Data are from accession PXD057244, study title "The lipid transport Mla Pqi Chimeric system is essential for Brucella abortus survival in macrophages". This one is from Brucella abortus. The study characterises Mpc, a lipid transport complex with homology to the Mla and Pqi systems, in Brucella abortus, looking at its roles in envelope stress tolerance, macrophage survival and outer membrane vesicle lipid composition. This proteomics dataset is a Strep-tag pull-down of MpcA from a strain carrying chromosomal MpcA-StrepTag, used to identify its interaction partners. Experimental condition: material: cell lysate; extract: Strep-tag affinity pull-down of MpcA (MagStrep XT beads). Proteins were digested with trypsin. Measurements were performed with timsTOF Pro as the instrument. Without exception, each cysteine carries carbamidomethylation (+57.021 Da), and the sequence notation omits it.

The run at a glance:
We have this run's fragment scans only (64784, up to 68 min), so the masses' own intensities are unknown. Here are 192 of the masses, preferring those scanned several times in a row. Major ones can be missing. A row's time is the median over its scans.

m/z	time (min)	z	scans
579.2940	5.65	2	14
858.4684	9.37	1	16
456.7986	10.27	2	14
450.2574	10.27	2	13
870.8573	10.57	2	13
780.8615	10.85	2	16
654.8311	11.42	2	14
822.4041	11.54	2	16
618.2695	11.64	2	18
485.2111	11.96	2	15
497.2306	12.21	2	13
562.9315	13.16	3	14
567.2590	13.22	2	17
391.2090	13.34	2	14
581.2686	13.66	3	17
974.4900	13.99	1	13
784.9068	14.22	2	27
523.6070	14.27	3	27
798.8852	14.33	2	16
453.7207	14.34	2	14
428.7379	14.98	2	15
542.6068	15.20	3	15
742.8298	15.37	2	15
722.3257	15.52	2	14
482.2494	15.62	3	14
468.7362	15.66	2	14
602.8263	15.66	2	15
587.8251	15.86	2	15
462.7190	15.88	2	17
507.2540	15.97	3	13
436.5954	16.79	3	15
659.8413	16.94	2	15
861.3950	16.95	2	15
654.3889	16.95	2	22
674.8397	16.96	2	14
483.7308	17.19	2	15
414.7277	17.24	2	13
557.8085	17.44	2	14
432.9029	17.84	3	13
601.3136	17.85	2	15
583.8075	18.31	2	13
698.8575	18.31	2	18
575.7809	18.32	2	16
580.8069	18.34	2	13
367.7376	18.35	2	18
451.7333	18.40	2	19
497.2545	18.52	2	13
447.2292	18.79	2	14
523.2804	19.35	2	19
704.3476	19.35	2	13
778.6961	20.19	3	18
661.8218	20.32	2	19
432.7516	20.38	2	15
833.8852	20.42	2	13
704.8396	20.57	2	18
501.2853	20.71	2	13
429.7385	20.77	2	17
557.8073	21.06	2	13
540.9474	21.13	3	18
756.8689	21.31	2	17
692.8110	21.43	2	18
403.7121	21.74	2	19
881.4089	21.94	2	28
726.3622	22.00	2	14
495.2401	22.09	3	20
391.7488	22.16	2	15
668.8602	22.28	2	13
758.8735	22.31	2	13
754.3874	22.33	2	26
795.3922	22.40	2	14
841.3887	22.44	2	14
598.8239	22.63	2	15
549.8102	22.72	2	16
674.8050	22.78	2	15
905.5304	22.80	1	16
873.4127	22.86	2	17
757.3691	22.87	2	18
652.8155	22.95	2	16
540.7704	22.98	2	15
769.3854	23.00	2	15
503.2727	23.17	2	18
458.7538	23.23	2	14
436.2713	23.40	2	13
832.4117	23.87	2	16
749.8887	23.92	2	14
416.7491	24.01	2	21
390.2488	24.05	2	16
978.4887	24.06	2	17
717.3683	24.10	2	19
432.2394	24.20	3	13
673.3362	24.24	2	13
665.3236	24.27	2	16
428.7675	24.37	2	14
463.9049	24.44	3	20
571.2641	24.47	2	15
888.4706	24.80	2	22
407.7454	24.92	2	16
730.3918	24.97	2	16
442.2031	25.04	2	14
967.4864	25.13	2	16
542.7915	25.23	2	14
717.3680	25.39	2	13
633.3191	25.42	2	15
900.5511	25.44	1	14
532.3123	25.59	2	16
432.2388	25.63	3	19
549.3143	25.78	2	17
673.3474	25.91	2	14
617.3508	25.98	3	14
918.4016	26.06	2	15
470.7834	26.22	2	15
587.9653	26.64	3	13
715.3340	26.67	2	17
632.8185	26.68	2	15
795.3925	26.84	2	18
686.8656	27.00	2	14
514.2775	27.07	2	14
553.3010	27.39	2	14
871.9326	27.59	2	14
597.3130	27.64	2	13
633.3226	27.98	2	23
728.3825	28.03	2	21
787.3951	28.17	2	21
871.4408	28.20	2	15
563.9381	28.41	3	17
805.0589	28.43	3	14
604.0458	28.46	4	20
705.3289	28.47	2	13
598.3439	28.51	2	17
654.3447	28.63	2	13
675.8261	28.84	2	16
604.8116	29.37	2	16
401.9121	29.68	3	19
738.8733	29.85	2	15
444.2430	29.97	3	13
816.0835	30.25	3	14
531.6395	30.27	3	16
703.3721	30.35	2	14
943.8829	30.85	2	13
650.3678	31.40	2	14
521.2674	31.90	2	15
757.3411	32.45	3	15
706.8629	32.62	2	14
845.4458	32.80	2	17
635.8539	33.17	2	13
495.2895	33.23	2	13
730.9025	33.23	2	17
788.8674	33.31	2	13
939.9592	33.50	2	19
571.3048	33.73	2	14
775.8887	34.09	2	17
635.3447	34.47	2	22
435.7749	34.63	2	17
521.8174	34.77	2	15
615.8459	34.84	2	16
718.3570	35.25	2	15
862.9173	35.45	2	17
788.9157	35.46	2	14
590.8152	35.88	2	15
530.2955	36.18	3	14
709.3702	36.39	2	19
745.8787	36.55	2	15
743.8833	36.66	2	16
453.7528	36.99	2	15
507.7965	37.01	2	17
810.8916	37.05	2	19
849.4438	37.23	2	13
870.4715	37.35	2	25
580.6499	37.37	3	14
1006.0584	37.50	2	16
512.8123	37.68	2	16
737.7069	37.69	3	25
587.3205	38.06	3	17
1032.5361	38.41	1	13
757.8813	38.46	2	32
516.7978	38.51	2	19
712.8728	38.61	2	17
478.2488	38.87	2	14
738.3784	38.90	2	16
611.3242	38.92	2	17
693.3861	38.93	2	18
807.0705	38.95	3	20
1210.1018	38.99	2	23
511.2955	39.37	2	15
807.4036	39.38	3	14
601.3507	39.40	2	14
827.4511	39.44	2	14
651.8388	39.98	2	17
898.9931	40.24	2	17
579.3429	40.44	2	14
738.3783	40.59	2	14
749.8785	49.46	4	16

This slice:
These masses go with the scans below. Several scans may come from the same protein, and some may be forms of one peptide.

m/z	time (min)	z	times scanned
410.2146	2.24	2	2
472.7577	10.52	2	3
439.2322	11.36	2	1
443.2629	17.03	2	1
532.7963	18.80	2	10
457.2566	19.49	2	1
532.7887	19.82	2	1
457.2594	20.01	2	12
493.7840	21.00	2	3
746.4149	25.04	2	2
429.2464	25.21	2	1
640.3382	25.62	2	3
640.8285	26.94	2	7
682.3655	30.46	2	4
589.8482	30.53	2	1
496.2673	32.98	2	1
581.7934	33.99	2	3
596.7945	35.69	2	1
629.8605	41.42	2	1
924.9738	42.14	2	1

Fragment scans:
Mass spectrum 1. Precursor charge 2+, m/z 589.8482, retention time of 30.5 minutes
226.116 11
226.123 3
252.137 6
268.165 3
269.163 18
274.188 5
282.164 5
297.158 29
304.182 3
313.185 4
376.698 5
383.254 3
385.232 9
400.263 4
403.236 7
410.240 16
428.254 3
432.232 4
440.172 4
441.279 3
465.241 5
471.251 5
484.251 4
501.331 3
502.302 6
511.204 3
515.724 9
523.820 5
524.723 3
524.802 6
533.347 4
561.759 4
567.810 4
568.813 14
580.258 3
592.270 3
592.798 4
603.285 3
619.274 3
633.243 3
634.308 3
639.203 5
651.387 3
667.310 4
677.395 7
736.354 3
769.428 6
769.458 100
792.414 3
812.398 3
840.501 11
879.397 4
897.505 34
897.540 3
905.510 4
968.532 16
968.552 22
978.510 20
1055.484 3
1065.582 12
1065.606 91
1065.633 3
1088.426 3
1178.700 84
Peptide: LPAGAPAVVEVR
Match probability: 99%
Peak assignments: 268.165 -> internal PAV | 274.188 -> y2 | 297.158 -> internal PAGA | 385.232 -> y7 2+ | 403.236 -> y3 | 410.240 -> b5 | 502.302 -> y4 | 677.395 -> b8 | 769.458 -> y7 | 840.501 -> y8 | 897.505 -> y9 | 905.510 -> b10 | 968.552 -> y10 | 1065.606 -> y11

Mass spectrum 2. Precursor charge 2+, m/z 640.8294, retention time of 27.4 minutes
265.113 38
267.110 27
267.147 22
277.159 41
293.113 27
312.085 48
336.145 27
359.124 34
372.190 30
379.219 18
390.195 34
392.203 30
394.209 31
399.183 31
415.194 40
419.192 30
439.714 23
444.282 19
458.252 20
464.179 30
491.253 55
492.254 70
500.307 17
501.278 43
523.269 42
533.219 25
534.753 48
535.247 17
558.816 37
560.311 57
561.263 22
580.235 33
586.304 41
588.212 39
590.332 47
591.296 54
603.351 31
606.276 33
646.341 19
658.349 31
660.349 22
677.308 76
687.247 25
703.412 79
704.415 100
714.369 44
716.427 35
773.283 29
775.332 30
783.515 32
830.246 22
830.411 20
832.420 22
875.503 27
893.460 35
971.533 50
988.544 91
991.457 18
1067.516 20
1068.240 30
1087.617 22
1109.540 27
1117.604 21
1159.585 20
Peptide: YEN(+0.98)GILVSGATR
Match probability: 60%
Peak assignments: 265.113 -> a2 | 293.113 -> b2 | 491.253 -> y5 | 590.332 -> y6 | 703.412 -> y7 | 971.533 -> y10-NH3 | 988.544 -> y10 | 1117.604 -> y11

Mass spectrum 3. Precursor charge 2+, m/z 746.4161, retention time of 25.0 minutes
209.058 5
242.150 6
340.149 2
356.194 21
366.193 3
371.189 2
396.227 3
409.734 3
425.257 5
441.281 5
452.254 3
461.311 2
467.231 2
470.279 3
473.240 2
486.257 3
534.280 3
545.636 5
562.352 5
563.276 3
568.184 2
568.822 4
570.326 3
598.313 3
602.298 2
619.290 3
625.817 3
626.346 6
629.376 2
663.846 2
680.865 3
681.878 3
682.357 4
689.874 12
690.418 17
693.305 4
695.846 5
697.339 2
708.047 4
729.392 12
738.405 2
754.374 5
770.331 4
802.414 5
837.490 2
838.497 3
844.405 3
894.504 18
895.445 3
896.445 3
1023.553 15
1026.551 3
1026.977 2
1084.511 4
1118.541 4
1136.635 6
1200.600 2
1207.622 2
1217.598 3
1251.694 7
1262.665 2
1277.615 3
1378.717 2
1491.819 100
Peptide: LQNIEGFGATSVKK
Match probability: 99%
Peak assignments: 242.150 -> b2 | 356.194 -> b3 | 452.254 -> b4-NH3 | 461.311 -> y4 | 562.352 -> y5 | 568.822 -> y11 2+ | 570.326 -> a5 | 598.313 -> b5 | 680.865 -> y13-H2O 2+ | 689.874 -> y13 2+ | 690.418 -> y7 | 802.414 -> b7 | 837.490 -> y8 | 894.504 -> y9 | 1023.553 -> y10 | 1118.541 -> b11 | 1136.635 -> y11 | 1200.600 -> b12-NH3 | 1217.598 -> b12 | 1378.717 -> y13 | 1491.819 -> p

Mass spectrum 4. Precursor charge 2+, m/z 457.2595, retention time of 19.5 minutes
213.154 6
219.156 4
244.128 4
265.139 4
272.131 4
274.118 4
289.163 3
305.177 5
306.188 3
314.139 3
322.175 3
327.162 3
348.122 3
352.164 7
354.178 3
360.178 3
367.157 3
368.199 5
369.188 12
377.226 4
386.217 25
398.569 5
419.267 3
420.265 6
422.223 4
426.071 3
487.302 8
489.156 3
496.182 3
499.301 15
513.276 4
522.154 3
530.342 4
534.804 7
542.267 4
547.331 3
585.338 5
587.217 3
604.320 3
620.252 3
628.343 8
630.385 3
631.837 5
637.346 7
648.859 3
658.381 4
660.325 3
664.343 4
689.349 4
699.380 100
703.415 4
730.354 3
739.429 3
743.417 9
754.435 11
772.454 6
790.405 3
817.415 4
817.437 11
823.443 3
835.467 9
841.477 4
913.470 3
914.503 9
Peptide: TIAEIPNR
Match probability: 99%
Peak assignments: 289.163 -> y2 | 369.188 -> y3-NH3 | 386.217 -> y3 | 499.301 -> y4 | 628.343 -> y5 | 699.380 -> y6

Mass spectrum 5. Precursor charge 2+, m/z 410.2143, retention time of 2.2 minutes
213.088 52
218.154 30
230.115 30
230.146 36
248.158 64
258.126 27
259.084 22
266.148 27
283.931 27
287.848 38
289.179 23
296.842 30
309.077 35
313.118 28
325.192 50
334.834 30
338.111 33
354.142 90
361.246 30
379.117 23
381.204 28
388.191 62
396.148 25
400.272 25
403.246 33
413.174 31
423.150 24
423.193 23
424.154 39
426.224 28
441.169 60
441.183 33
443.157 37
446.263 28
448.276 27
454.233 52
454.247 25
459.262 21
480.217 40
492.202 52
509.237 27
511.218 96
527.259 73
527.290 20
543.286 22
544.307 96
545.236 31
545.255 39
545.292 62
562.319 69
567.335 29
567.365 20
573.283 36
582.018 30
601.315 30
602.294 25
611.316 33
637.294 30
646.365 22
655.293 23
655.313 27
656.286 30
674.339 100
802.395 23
Peptide: QENSLTK
Match probability: 95%
Peak assignments: 230.115 -> a2 | 230.146 -> y2-H2O | 248.158 -> y2 | 354.142 -> b3-H2O | 361.246 -> y3 | 441.169 -> b4-H2O | 448.276 -> y4 | 544.307 -> y5-H2O | 545.292 -> y5-NH3 | 562.319 -> y5 | 655.313 -> b6-H2O | 656.286 -> b6-NH3 | 674.339 -> y6-NH3

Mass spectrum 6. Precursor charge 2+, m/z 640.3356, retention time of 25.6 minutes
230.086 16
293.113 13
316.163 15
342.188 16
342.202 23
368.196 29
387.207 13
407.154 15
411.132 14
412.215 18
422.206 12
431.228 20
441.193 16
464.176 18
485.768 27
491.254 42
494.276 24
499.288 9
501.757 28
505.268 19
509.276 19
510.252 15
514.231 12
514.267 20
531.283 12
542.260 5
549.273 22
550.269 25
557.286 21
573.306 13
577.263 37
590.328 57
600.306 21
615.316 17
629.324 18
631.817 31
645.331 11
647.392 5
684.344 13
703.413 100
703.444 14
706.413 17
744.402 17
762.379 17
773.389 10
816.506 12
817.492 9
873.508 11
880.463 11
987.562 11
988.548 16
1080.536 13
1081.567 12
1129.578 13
Peptide: YENGILVSGATR
Match probability: 99%
Peak assignments: 293.113 -> b2 | 407.154 -> b3 | 464.176 -> b4 | 485.768 -> y10-NH3 2+ | 491.254 -> y5 | 494.276 -> y10 2+ | 573.306 -> y6-NH3 | 577.263 -> b5 | 590.328 -> y6 | 631.817 -> p-NH3 2+ | 703.413 -> y7 | 816.506 -> y8 | 873.508 -> y9 | 987.562 -> y10

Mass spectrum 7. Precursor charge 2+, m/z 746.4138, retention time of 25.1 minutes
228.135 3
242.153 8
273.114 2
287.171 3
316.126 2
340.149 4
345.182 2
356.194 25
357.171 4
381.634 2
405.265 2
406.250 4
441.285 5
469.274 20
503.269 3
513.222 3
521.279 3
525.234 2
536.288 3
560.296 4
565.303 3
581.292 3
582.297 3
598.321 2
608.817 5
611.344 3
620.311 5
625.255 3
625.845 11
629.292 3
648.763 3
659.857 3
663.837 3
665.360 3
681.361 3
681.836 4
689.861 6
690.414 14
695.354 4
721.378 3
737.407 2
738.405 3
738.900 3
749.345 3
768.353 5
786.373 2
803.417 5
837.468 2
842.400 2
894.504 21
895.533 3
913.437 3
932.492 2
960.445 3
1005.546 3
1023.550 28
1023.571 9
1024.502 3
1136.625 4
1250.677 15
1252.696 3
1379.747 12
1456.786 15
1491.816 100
Same precursor as scan 3 and at about the same time. Recurring here: that scan's b2, b3, b5, y7, y9, y10, y11 and y13 2+.
Peptide: LQNIEGFGATSVKK
Match probability: 99%
Peak assignments: 228.135 -> internal NI | 242.153 -> b2 | 356.194 -> b3 | 441.285 -> a4 | 469.274 -> b4 | 503.269 -> y10-H2O 2+ | 560.296 -> y11-NH3 2+ | 581.292 -> b5-NH3 | 598.321 -> b5 | 625.845 -> y12 2+ | 681.361 -> y13-NH3 2+ | 689.861 -> y13 2+ | 690.414 -> y7 | 737.407 -> p-H2O 2+ | 837.468 -> y8 | 842.400 -> b8-NH3 | 894.504 -> y9 | 913.437 -> b9-NH3 | 1005.546 -> y10-H2O | 1023.550 -> y10 | 1136.625 -> y11 | 1250.677 -> y12 | 1491.816 -> p

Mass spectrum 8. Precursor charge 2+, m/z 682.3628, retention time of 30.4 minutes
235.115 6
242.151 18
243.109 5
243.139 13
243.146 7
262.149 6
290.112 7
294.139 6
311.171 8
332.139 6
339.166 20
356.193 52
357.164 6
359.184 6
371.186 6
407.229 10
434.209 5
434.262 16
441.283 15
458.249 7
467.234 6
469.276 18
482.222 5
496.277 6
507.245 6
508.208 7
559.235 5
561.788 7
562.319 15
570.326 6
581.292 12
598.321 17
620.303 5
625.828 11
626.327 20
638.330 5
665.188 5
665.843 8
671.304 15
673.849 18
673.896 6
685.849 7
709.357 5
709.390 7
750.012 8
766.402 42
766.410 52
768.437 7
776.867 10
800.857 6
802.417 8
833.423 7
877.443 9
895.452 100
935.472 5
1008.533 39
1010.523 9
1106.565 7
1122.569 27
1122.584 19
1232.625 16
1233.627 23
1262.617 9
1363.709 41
Relative to scan 7, this peptide measures about 128.10 Da lighter. Shared peaks include scan 7's b2, b3, b4 and b5. Shifted by that mass: scan 7's y7 to 562.319 (y6 here), y9 to 766.410 (y8 here), y10 to 895.452 (y9 here), y11 to 1008.533 (y10 here), y12 to 1122.584 (y11 here).
Peptide: LQNIEGFGATSVK
Match probability: 99%
Peak assignments: 242.151 -> b2 | 243.109 -> internal QN | 339.166 -> b3-NH3 | 356.193 -> b3 | 434.262 -> y4 | 441.283 -> a4 | 469.276 -> b4 | 561.788 -> y11 2+ | 562.319 -> y6 | 570.326 -> a5 | 581.292 -> b5-NH3 | 598.321 -> b5 | 625.828 -> y12 2+ | 673.849 -> p-NH3 2+ | 709.390 -> y7 | 766.410 -> y8 | 802.417 -> b7 | 877.443 -> y9-H2O | 895.452 -> y9 | 1008.533 -> y10 | 1122.584 -> y11 | 1232.625 -> y12-H2O | 1233.627 -> y12-NH3

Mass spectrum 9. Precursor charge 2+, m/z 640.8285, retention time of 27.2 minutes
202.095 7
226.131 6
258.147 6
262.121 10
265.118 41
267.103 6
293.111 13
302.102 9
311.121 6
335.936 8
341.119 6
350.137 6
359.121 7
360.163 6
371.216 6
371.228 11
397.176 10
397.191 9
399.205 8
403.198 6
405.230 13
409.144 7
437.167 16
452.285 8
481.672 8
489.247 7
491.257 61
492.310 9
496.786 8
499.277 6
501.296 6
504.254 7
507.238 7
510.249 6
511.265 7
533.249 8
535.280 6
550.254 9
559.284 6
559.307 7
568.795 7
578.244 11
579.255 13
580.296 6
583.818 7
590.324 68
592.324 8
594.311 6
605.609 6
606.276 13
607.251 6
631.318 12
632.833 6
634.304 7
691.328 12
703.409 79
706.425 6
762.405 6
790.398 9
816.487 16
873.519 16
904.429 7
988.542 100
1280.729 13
Relative to scan 6, the neutral mass is about 0.99 Da heavier. Recurring here: scan 6's b2, y5, y6, y7, y8 and y9. Moved by the same mass: that scan's b5 to 578.244, y10 to 988.542.
Peptide: YEN(+0.98)GILVSGATR
Match probability: 99%
Peak assignments: 265.118 -> a2 | 293.111 -> b2 | 491.257 -> y5 | 550.254 -> a5 | 578.244 -> b5 | 590.324 -> y6 | 691.328 -> b6 | 703.409 -> y7 | 762.405 -> a7 | 790.398 -> b7 | 816.487 -> y8 | 873.519 -> y9 | 988.542 -> y10

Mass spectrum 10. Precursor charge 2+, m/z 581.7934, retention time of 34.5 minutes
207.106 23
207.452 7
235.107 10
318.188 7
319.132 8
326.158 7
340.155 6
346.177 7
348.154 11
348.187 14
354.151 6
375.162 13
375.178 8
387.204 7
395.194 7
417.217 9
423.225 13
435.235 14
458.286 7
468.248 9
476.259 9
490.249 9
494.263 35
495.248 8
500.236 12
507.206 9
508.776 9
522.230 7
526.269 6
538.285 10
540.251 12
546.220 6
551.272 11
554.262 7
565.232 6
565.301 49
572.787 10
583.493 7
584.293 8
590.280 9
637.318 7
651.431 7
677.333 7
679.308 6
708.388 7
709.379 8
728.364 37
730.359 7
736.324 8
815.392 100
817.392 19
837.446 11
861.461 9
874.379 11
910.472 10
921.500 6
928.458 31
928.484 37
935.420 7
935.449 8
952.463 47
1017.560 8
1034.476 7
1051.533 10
Peptide: AYLSYAAFEK
Match probability: 99%
Peak assignments: 235.107 -> b2 | 348.154 -> internal AFE | 348.187 -> b3 | 417.217 -> b4-H2O | 423.225 -> y3 | 476.259 -> y4-H2O | 494.263 -> y4 | 565.301 -> y5 | 572.787 -> p-H2O 2+ | 728.364 -> y6 | 815.392 -> y7 | 910.472 -> y8-H2O | 928.484 -> y8

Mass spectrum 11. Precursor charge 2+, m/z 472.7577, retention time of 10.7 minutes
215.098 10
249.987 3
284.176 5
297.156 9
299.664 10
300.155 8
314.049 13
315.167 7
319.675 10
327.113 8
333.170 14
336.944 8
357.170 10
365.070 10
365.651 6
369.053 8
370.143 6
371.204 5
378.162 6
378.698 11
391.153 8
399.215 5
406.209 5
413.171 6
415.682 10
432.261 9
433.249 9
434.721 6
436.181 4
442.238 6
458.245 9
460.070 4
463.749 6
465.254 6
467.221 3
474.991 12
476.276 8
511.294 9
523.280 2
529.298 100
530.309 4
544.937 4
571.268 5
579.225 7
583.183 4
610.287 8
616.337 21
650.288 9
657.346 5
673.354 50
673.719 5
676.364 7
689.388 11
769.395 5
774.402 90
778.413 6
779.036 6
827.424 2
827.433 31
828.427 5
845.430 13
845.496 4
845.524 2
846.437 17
Peptide: VATGSPVEGK
Match probability: 99%
Peak assignments: 299.664 -> y6-H2O 2+ | 300.155 -> y6-NH3 2+ | 315.167 -> y3-H2O | 378.698 -> y8-H2O 2+ | 463.749 -> p-H2O 2+ | 511.294 -> y5-H2O | 529.298 -> y5 | 616.337 -> y6 | 673.354 -> y7 | 774.402 -> y8 | 827.424 -> y9-H2O | 845.430 -> y9

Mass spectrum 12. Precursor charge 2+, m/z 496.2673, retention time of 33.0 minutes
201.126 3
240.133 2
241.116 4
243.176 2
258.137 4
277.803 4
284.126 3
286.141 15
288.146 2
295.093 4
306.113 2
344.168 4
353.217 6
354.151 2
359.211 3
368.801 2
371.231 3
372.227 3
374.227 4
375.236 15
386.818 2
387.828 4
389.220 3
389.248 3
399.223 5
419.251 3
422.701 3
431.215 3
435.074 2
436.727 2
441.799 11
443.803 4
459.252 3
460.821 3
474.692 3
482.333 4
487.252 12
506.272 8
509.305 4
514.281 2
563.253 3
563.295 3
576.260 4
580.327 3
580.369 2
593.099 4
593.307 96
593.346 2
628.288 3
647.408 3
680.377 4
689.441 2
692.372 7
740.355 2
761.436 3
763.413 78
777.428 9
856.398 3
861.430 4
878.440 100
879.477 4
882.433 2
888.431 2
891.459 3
Peptide: IDGLSMSIR
Match probability: 99%
Peak assignments: 201.126 -> a2 | 286.141 -> b3 | 306.113 -> internal SMS | 371.231 -> a4 | 375.236 -> y3 | 399.223 -> b4 | 431.215 -> y8-NH3 2+ | 487.252 -> p-H2O 2+ | 506.272 -> y4 | 593.307 -> y5 | 763.413 -> y7 | 878.440 -> y8

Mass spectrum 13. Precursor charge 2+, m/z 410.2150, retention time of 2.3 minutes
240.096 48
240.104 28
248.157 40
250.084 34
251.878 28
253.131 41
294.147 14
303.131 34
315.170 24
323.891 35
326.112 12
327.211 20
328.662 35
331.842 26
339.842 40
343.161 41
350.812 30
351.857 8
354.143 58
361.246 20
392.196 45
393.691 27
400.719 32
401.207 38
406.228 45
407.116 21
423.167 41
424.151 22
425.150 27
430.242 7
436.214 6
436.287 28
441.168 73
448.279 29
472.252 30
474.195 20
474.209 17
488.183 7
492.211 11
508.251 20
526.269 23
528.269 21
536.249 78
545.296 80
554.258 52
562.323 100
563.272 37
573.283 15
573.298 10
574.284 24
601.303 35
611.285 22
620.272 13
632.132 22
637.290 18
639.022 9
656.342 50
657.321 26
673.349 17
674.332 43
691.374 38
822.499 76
Same precursor as scan 5 and at about the same time. The peaks in common include scan 5's y3, y4 and y5.
Peptide: QENSLTK
Match probability: 99%
Peak assignments: 240.096 -> b2-H2O | 315.170 -> internal NSL | 354.143 -> b3-H2O | 361.246 -> y3 | 401.207 -> p-H2O 2+ | 448.279 -> y4 | 545.296 -> y5-NH3 | 554.258 -> b5-H2O | 562.323 -> y5 | 673.349 -> y6-H2O | 674.332 -> y6-NH3

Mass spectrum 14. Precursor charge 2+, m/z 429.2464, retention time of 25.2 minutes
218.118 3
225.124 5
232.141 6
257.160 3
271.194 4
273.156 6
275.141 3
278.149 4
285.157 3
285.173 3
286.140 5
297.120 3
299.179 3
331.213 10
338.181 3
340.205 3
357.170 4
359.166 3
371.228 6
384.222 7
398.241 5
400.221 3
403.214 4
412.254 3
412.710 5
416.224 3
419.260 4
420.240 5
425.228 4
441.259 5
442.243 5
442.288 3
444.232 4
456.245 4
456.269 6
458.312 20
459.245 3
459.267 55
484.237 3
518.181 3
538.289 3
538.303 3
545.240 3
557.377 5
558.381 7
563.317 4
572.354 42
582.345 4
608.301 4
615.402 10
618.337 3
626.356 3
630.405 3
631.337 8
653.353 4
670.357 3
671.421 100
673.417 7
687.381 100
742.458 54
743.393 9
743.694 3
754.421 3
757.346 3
Peptide: GIDIQVGR
Match probability: 99%
Peak assignments: 232.141 -> y2 | 285.157 -> internal QVG | 286.140 -> b3 | 331.213 -> y3 | 420.240 -> p-H2O 2+ | 441.259 -> y4-H2O | 442.243 -> y4-NH3 | 456.245 -> internal DIQV | 459.267 -> y4 | 572.354 -> y5 | 626.356 -> b6 | 670.357 -> y6-NH3 | 687.381 -> y6
Probably mixed in: LAGGVAVIR, 2+, precursor 428.27. Ions: 398.241 -> b5 | 458.312 -> y4 | 557.377 -> y5 | 671.421 -> y7 | 742.458 -> y8

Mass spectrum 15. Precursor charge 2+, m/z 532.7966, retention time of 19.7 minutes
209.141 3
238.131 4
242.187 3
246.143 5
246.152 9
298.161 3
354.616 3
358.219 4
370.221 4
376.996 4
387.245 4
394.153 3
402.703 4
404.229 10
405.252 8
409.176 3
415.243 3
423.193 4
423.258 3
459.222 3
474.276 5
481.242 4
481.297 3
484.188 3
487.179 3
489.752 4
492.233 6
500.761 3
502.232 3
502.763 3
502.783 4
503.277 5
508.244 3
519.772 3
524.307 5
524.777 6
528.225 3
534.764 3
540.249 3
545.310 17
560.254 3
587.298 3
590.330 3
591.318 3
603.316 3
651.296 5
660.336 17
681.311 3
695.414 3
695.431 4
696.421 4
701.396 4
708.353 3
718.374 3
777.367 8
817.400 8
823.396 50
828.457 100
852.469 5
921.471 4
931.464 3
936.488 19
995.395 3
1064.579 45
Peptide: KLYDAIDAR
Match probability: 90%
Peak assignments: 242.187 -> b2 | 246.152 -> y2 | 387.245 -> b3-H2O | 405.252 -> b3 | 474.276 -> y4 | 545.310 -> y5 | 591.318 -> b5 | 660.336 -> y6 | 823.396 -> y7 | 936.488 -> y8 | 1064.579 -> p

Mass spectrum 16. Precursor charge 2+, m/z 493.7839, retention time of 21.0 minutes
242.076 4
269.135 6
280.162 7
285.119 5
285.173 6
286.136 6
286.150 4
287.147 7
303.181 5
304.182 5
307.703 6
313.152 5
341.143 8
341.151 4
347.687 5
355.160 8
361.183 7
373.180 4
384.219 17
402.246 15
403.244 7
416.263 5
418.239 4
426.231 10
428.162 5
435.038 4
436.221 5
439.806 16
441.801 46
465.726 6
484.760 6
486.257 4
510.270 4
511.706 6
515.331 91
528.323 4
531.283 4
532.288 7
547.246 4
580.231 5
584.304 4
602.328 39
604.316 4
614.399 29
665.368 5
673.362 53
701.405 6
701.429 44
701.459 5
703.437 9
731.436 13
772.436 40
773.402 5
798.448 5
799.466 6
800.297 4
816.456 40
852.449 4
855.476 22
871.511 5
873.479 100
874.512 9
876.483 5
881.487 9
Peptide: IGDSVIVQR
Match probability: 99%
Peak assignments: 286.136 -> b3 | 286.150 -> y2-NH3 | 303.181 -> y2 | 307.703 -> y5 2+ | 355.160 -> b4-H2O | 402.246 -> y3 | 515.331 -> y4 | 614.399 -> y5 | 701.429 -> y6 | 798.448 -> y7-H2O | 816.456 -> y7 | 855.476 -> y8-H2O | 873.479 -> y8
Probably mixed in: NVVAAGLADR, 2+, precursor 493.28. Ions: 361.183 -> y3 | 602.328 -> y6 | 673.362 -> y7 | 772.436 -> y8

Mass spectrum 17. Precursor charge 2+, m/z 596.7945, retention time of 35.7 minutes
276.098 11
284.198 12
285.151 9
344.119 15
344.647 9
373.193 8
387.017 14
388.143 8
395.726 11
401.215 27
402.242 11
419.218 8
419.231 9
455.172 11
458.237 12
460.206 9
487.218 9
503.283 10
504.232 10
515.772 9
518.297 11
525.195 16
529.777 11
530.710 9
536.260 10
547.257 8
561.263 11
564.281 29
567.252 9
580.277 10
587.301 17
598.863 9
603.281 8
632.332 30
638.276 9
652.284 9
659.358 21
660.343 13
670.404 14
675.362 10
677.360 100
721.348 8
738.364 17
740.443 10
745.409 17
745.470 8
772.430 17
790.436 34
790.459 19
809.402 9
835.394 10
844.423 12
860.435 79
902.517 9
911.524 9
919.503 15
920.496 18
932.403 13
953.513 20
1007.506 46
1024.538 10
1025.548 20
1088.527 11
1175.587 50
Peptide: NAFDIEGLGEK
Match probability: 99%
Peak assignments: 503.283 -> y5 | 561.263 -> b5 | 632.332 -> y6 | 745.409 -> y7 | 860.435 -> y8 | 1007.506 -> y9

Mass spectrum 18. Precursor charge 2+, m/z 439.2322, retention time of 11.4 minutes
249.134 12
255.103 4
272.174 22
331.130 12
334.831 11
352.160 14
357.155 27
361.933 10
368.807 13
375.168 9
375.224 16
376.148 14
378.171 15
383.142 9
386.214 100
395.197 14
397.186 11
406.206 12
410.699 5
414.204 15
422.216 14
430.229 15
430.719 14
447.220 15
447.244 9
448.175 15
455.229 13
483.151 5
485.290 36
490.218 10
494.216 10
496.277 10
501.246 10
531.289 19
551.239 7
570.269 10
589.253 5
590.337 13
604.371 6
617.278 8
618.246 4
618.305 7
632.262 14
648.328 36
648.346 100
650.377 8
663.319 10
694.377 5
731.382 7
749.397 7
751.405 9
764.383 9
Peptide: QTYVNPR
Match probability: 99%
Peak assignments: 272.174 -> y2 | 375.168 -> b3-H2O | 376.148 -> b3-NH3 | 386.214 -> y3 | 430.229 -> p-H2O 2+ | 430.719 -> p-NH3 2+ | 485.290 -> y4 | 589.253 -> b5-NH3 | 648.346 -> y5 | 731.382 -> y6-H2O | 749.397 -> y6

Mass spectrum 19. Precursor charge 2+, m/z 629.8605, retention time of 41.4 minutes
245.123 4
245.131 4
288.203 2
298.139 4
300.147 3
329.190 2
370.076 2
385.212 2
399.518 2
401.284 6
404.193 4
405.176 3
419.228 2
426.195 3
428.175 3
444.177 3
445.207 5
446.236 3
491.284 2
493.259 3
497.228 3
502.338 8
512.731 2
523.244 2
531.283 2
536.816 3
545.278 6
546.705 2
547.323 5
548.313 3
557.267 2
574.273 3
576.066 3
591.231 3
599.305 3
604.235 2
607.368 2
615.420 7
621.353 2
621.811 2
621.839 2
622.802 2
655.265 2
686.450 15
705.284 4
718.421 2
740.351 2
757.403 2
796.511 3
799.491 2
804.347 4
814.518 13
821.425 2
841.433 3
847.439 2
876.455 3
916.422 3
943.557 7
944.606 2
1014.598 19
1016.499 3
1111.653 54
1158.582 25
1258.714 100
Peptide: FPAEQALTILR
Match probability: 99%
Peak assignments: 245.131 -> b2 | 288.203 -> y2 | 298.139 -> internal PAE | 401.284 -> y3 | 445.207 -> b4 | 502.338 -> y4 | 547.323 -> y10-H2O 2+ | 615.420 -> y5 | 621.353 -> p-NH3 2+ | 686.450 -> y6 | 740.351 -> b7-NH3 | 796.511 -> y7-H2O | 814.518 -> y7 | 943.557 -> y8 | 1014.598 -> y9 | 1111.653 -> y10 | 1258.714 -> p

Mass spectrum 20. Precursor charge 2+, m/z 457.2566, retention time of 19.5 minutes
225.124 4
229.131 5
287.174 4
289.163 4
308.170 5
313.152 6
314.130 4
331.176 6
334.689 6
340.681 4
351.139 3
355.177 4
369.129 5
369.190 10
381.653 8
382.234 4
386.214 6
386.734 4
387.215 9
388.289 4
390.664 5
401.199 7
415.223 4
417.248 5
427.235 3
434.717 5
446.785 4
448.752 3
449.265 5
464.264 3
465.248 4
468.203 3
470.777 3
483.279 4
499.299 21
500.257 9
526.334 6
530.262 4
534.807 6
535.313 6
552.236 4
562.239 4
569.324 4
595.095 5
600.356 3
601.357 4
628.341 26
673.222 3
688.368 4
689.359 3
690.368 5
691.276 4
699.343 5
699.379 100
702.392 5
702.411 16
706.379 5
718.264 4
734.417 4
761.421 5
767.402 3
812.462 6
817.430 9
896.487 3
The same precursor as scan 4 and at about the same time. Recurring here: that scan's y2, y3, y4, y5 and y6.
Peptide: TIAEIPNR
Match probability: 99%
Peak assignments: 289.163 -> y2 | 369.190 -> y3-NH3 | 386.214 -> y3 | 415.223 -> b4 | 499.299 -> y4 | 628.341 -> y5 | 699.379 -> y6 | 812.462 -> y7

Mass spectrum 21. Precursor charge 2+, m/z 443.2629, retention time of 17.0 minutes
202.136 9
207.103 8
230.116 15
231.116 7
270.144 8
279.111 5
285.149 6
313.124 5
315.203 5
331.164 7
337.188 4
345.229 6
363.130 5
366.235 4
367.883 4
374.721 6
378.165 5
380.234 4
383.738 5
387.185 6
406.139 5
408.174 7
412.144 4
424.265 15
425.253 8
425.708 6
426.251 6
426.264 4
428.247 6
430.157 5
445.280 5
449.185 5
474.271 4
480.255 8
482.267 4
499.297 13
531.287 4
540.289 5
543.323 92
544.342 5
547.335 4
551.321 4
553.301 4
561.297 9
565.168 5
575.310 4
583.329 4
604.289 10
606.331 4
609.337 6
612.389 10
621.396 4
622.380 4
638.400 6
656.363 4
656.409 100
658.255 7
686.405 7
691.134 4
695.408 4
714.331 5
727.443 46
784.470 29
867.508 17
Peptide: TGALTPVAR
Match probability: 99%
Peak assignments: 230.116 -> b3 | 345.229 -> y3 | 383.738 -> y8-H2O 2+ | 424.265 -> y4-H2O | 425.253 -> y4-NH3 | 543.323 -> y5 | 638.400 -> y6-H2O | 656.409 -> y6 | 727.443 -> y7 | 784.470 -> y8

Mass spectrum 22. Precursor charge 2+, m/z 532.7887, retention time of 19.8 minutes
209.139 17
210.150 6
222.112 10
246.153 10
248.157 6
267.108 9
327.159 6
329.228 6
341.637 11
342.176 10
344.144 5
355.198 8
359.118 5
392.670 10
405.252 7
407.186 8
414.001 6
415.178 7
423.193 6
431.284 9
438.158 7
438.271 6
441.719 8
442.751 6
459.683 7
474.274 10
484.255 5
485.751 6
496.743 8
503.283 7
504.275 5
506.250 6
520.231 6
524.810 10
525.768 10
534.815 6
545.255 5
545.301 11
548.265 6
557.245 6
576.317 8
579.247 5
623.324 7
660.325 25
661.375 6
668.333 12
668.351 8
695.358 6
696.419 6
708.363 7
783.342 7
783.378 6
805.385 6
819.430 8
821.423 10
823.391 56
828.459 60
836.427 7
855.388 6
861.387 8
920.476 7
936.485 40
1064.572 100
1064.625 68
The same precursor as scan 15 and at about the same time. The peaks in common include scan 15's b3, y2, y4, y5, y6, y7 and y8.
Peptide: KLYDAIDAR
Match probability: 99%
Peak assignments: 246.153 -> y2 | 405.252 -> b3 | 474.274 -> y4 | 545.301 -> y5 | 660.325 -> y6 | 805.385 -> y7-H2O | 819.430 -> b7 | 823.391 -> y7 | 936.485 -> y8 | 1064.572 -> p

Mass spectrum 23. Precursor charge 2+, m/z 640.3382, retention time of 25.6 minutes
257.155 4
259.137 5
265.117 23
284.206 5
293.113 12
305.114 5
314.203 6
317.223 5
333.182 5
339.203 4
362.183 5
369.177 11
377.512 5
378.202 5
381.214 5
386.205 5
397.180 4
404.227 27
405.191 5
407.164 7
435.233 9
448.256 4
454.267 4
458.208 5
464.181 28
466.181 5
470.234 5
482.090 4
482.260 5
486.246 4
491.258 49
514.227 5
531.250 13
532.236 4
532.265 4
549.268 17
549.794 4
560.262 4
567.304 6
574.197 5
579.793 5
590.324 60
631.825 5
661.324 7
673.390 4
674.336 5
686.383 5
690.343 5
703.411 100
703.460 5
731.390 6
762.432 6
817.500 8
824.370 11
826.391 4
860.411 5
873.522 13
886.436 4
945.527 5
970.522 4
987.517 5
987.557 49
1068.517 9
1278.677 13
The same precursor as scan 6 and at about the same time. The peaks in common include that scan's b2, b3, b4, y5, y6, y7, y9 and y10.
Peptide: YENGILVSGATR
Match probability: 99%
Peak assignments: 259.137 -> y2-NH3 | 265.117 -> a2 | 293.113 -> b2 | 404.227 -> y4 | 407.164 -> b3 | 464.181 -> b4 | 491.258 -> y5 | 549.794 -> y11-H2O 2+ | 590.324 -> y6 | 631.825 -> p-NH3 2+ | 686.383 -> y7-NH3 | 690.343 -> b6 | 703.411 -> y7 | 873.522 -> y9 | 970.522 -> y10-NH3 | 987.557 -> y10

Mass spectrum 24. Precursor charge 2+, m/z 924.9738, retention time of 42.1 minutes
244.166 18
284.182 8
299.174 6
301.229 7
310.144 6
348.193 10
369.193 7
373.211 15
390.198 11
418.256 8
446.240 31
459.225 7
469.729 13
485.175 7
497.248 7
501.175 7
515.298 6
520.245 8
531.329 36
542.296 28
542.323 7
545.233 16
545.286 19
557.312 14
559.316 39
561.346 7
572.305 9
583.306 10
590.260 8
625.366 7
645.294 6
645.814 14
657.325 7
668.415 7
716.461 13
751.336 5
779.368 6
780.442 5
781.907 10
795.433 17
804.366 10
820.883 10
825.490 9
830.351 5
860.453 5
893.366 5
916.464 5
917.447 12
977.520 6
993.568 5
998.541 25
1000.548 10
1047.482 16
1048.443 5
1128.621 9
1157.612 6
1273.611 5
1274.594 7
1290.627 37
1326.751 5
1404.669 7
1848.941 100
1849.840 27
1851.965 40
Peptide: FLGQLPDDSIAFTAEPK
Match probability: 90%
Peak assignments: 244.166 -> y2 | 299.174 -> internal LGQ | 373.211 -> y3 | 446.240 -> b4 | 531.329 -> a5 | 542.296 -> b5-NH3 | 545.286 -> y5 | 559.316 -> b5 | 645.814 -> y12 2+ | 916.464 -> p-NH3 2+ | 1273.611 -> y12-NH3 | 1290.627 -> y12 | 1848.941 -> p

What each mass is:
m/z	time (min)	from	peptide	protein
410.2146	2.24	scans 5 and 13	QENSLTK	ligA
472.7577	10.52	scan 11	VATGSPVEGK	ligA
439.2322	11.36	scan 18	QTYVNPR	ligA
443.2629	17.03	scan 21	TGALTPVAR	ligA
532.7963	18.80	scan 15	KLYDAIDAR	ligA
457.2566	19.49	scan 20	TIAEIPNR	ligA
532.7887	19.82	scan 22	KLYDAIDAR	ligA
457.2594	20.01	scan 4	TIAEIPNR	ligA
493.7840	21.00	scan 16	IGDSVIVQR	ligA
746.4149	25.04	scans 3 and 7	LQNIEGFGATSVKK	ligA
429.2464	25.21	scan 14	GIDIQVGR	ligA
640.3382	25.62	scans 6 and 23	YENGILVSGATR	ligA
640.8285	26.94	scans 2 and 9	YEN(+0.98)GILVSGATR	ligA
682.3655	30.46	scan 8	LQNIEGFGATSVK	ligA
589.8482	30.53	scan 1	LPAGAPAVVEVR	ligA
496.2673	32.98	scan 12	IDGLSMSIR	ligA
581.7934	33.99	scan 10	AYLSYAAFEK	ligA
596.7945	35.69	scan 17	NAFDIEGLGEK	ligA
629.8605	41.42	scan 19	FPAEQALTILR	ligA
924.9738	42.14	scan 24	FLGQLPDDSIAFTAEPK	ligA

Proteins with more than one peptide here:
- Scans 1, 3, 4, 5, 6, 7, 8, 9, 10, 11, 12, 13, 14, 15, 16, 17, 18, 19, 20, 21, 22, 23 and 24: 17 peptides of DNA ligase (ligA, Q57C89). These scans cover residues 112-149, 164-183, 206-212, 326-353, 393-401, 469-479, 507-535, 563-572 and 639-648 of its 719 residues. Scan 2 may belong here too.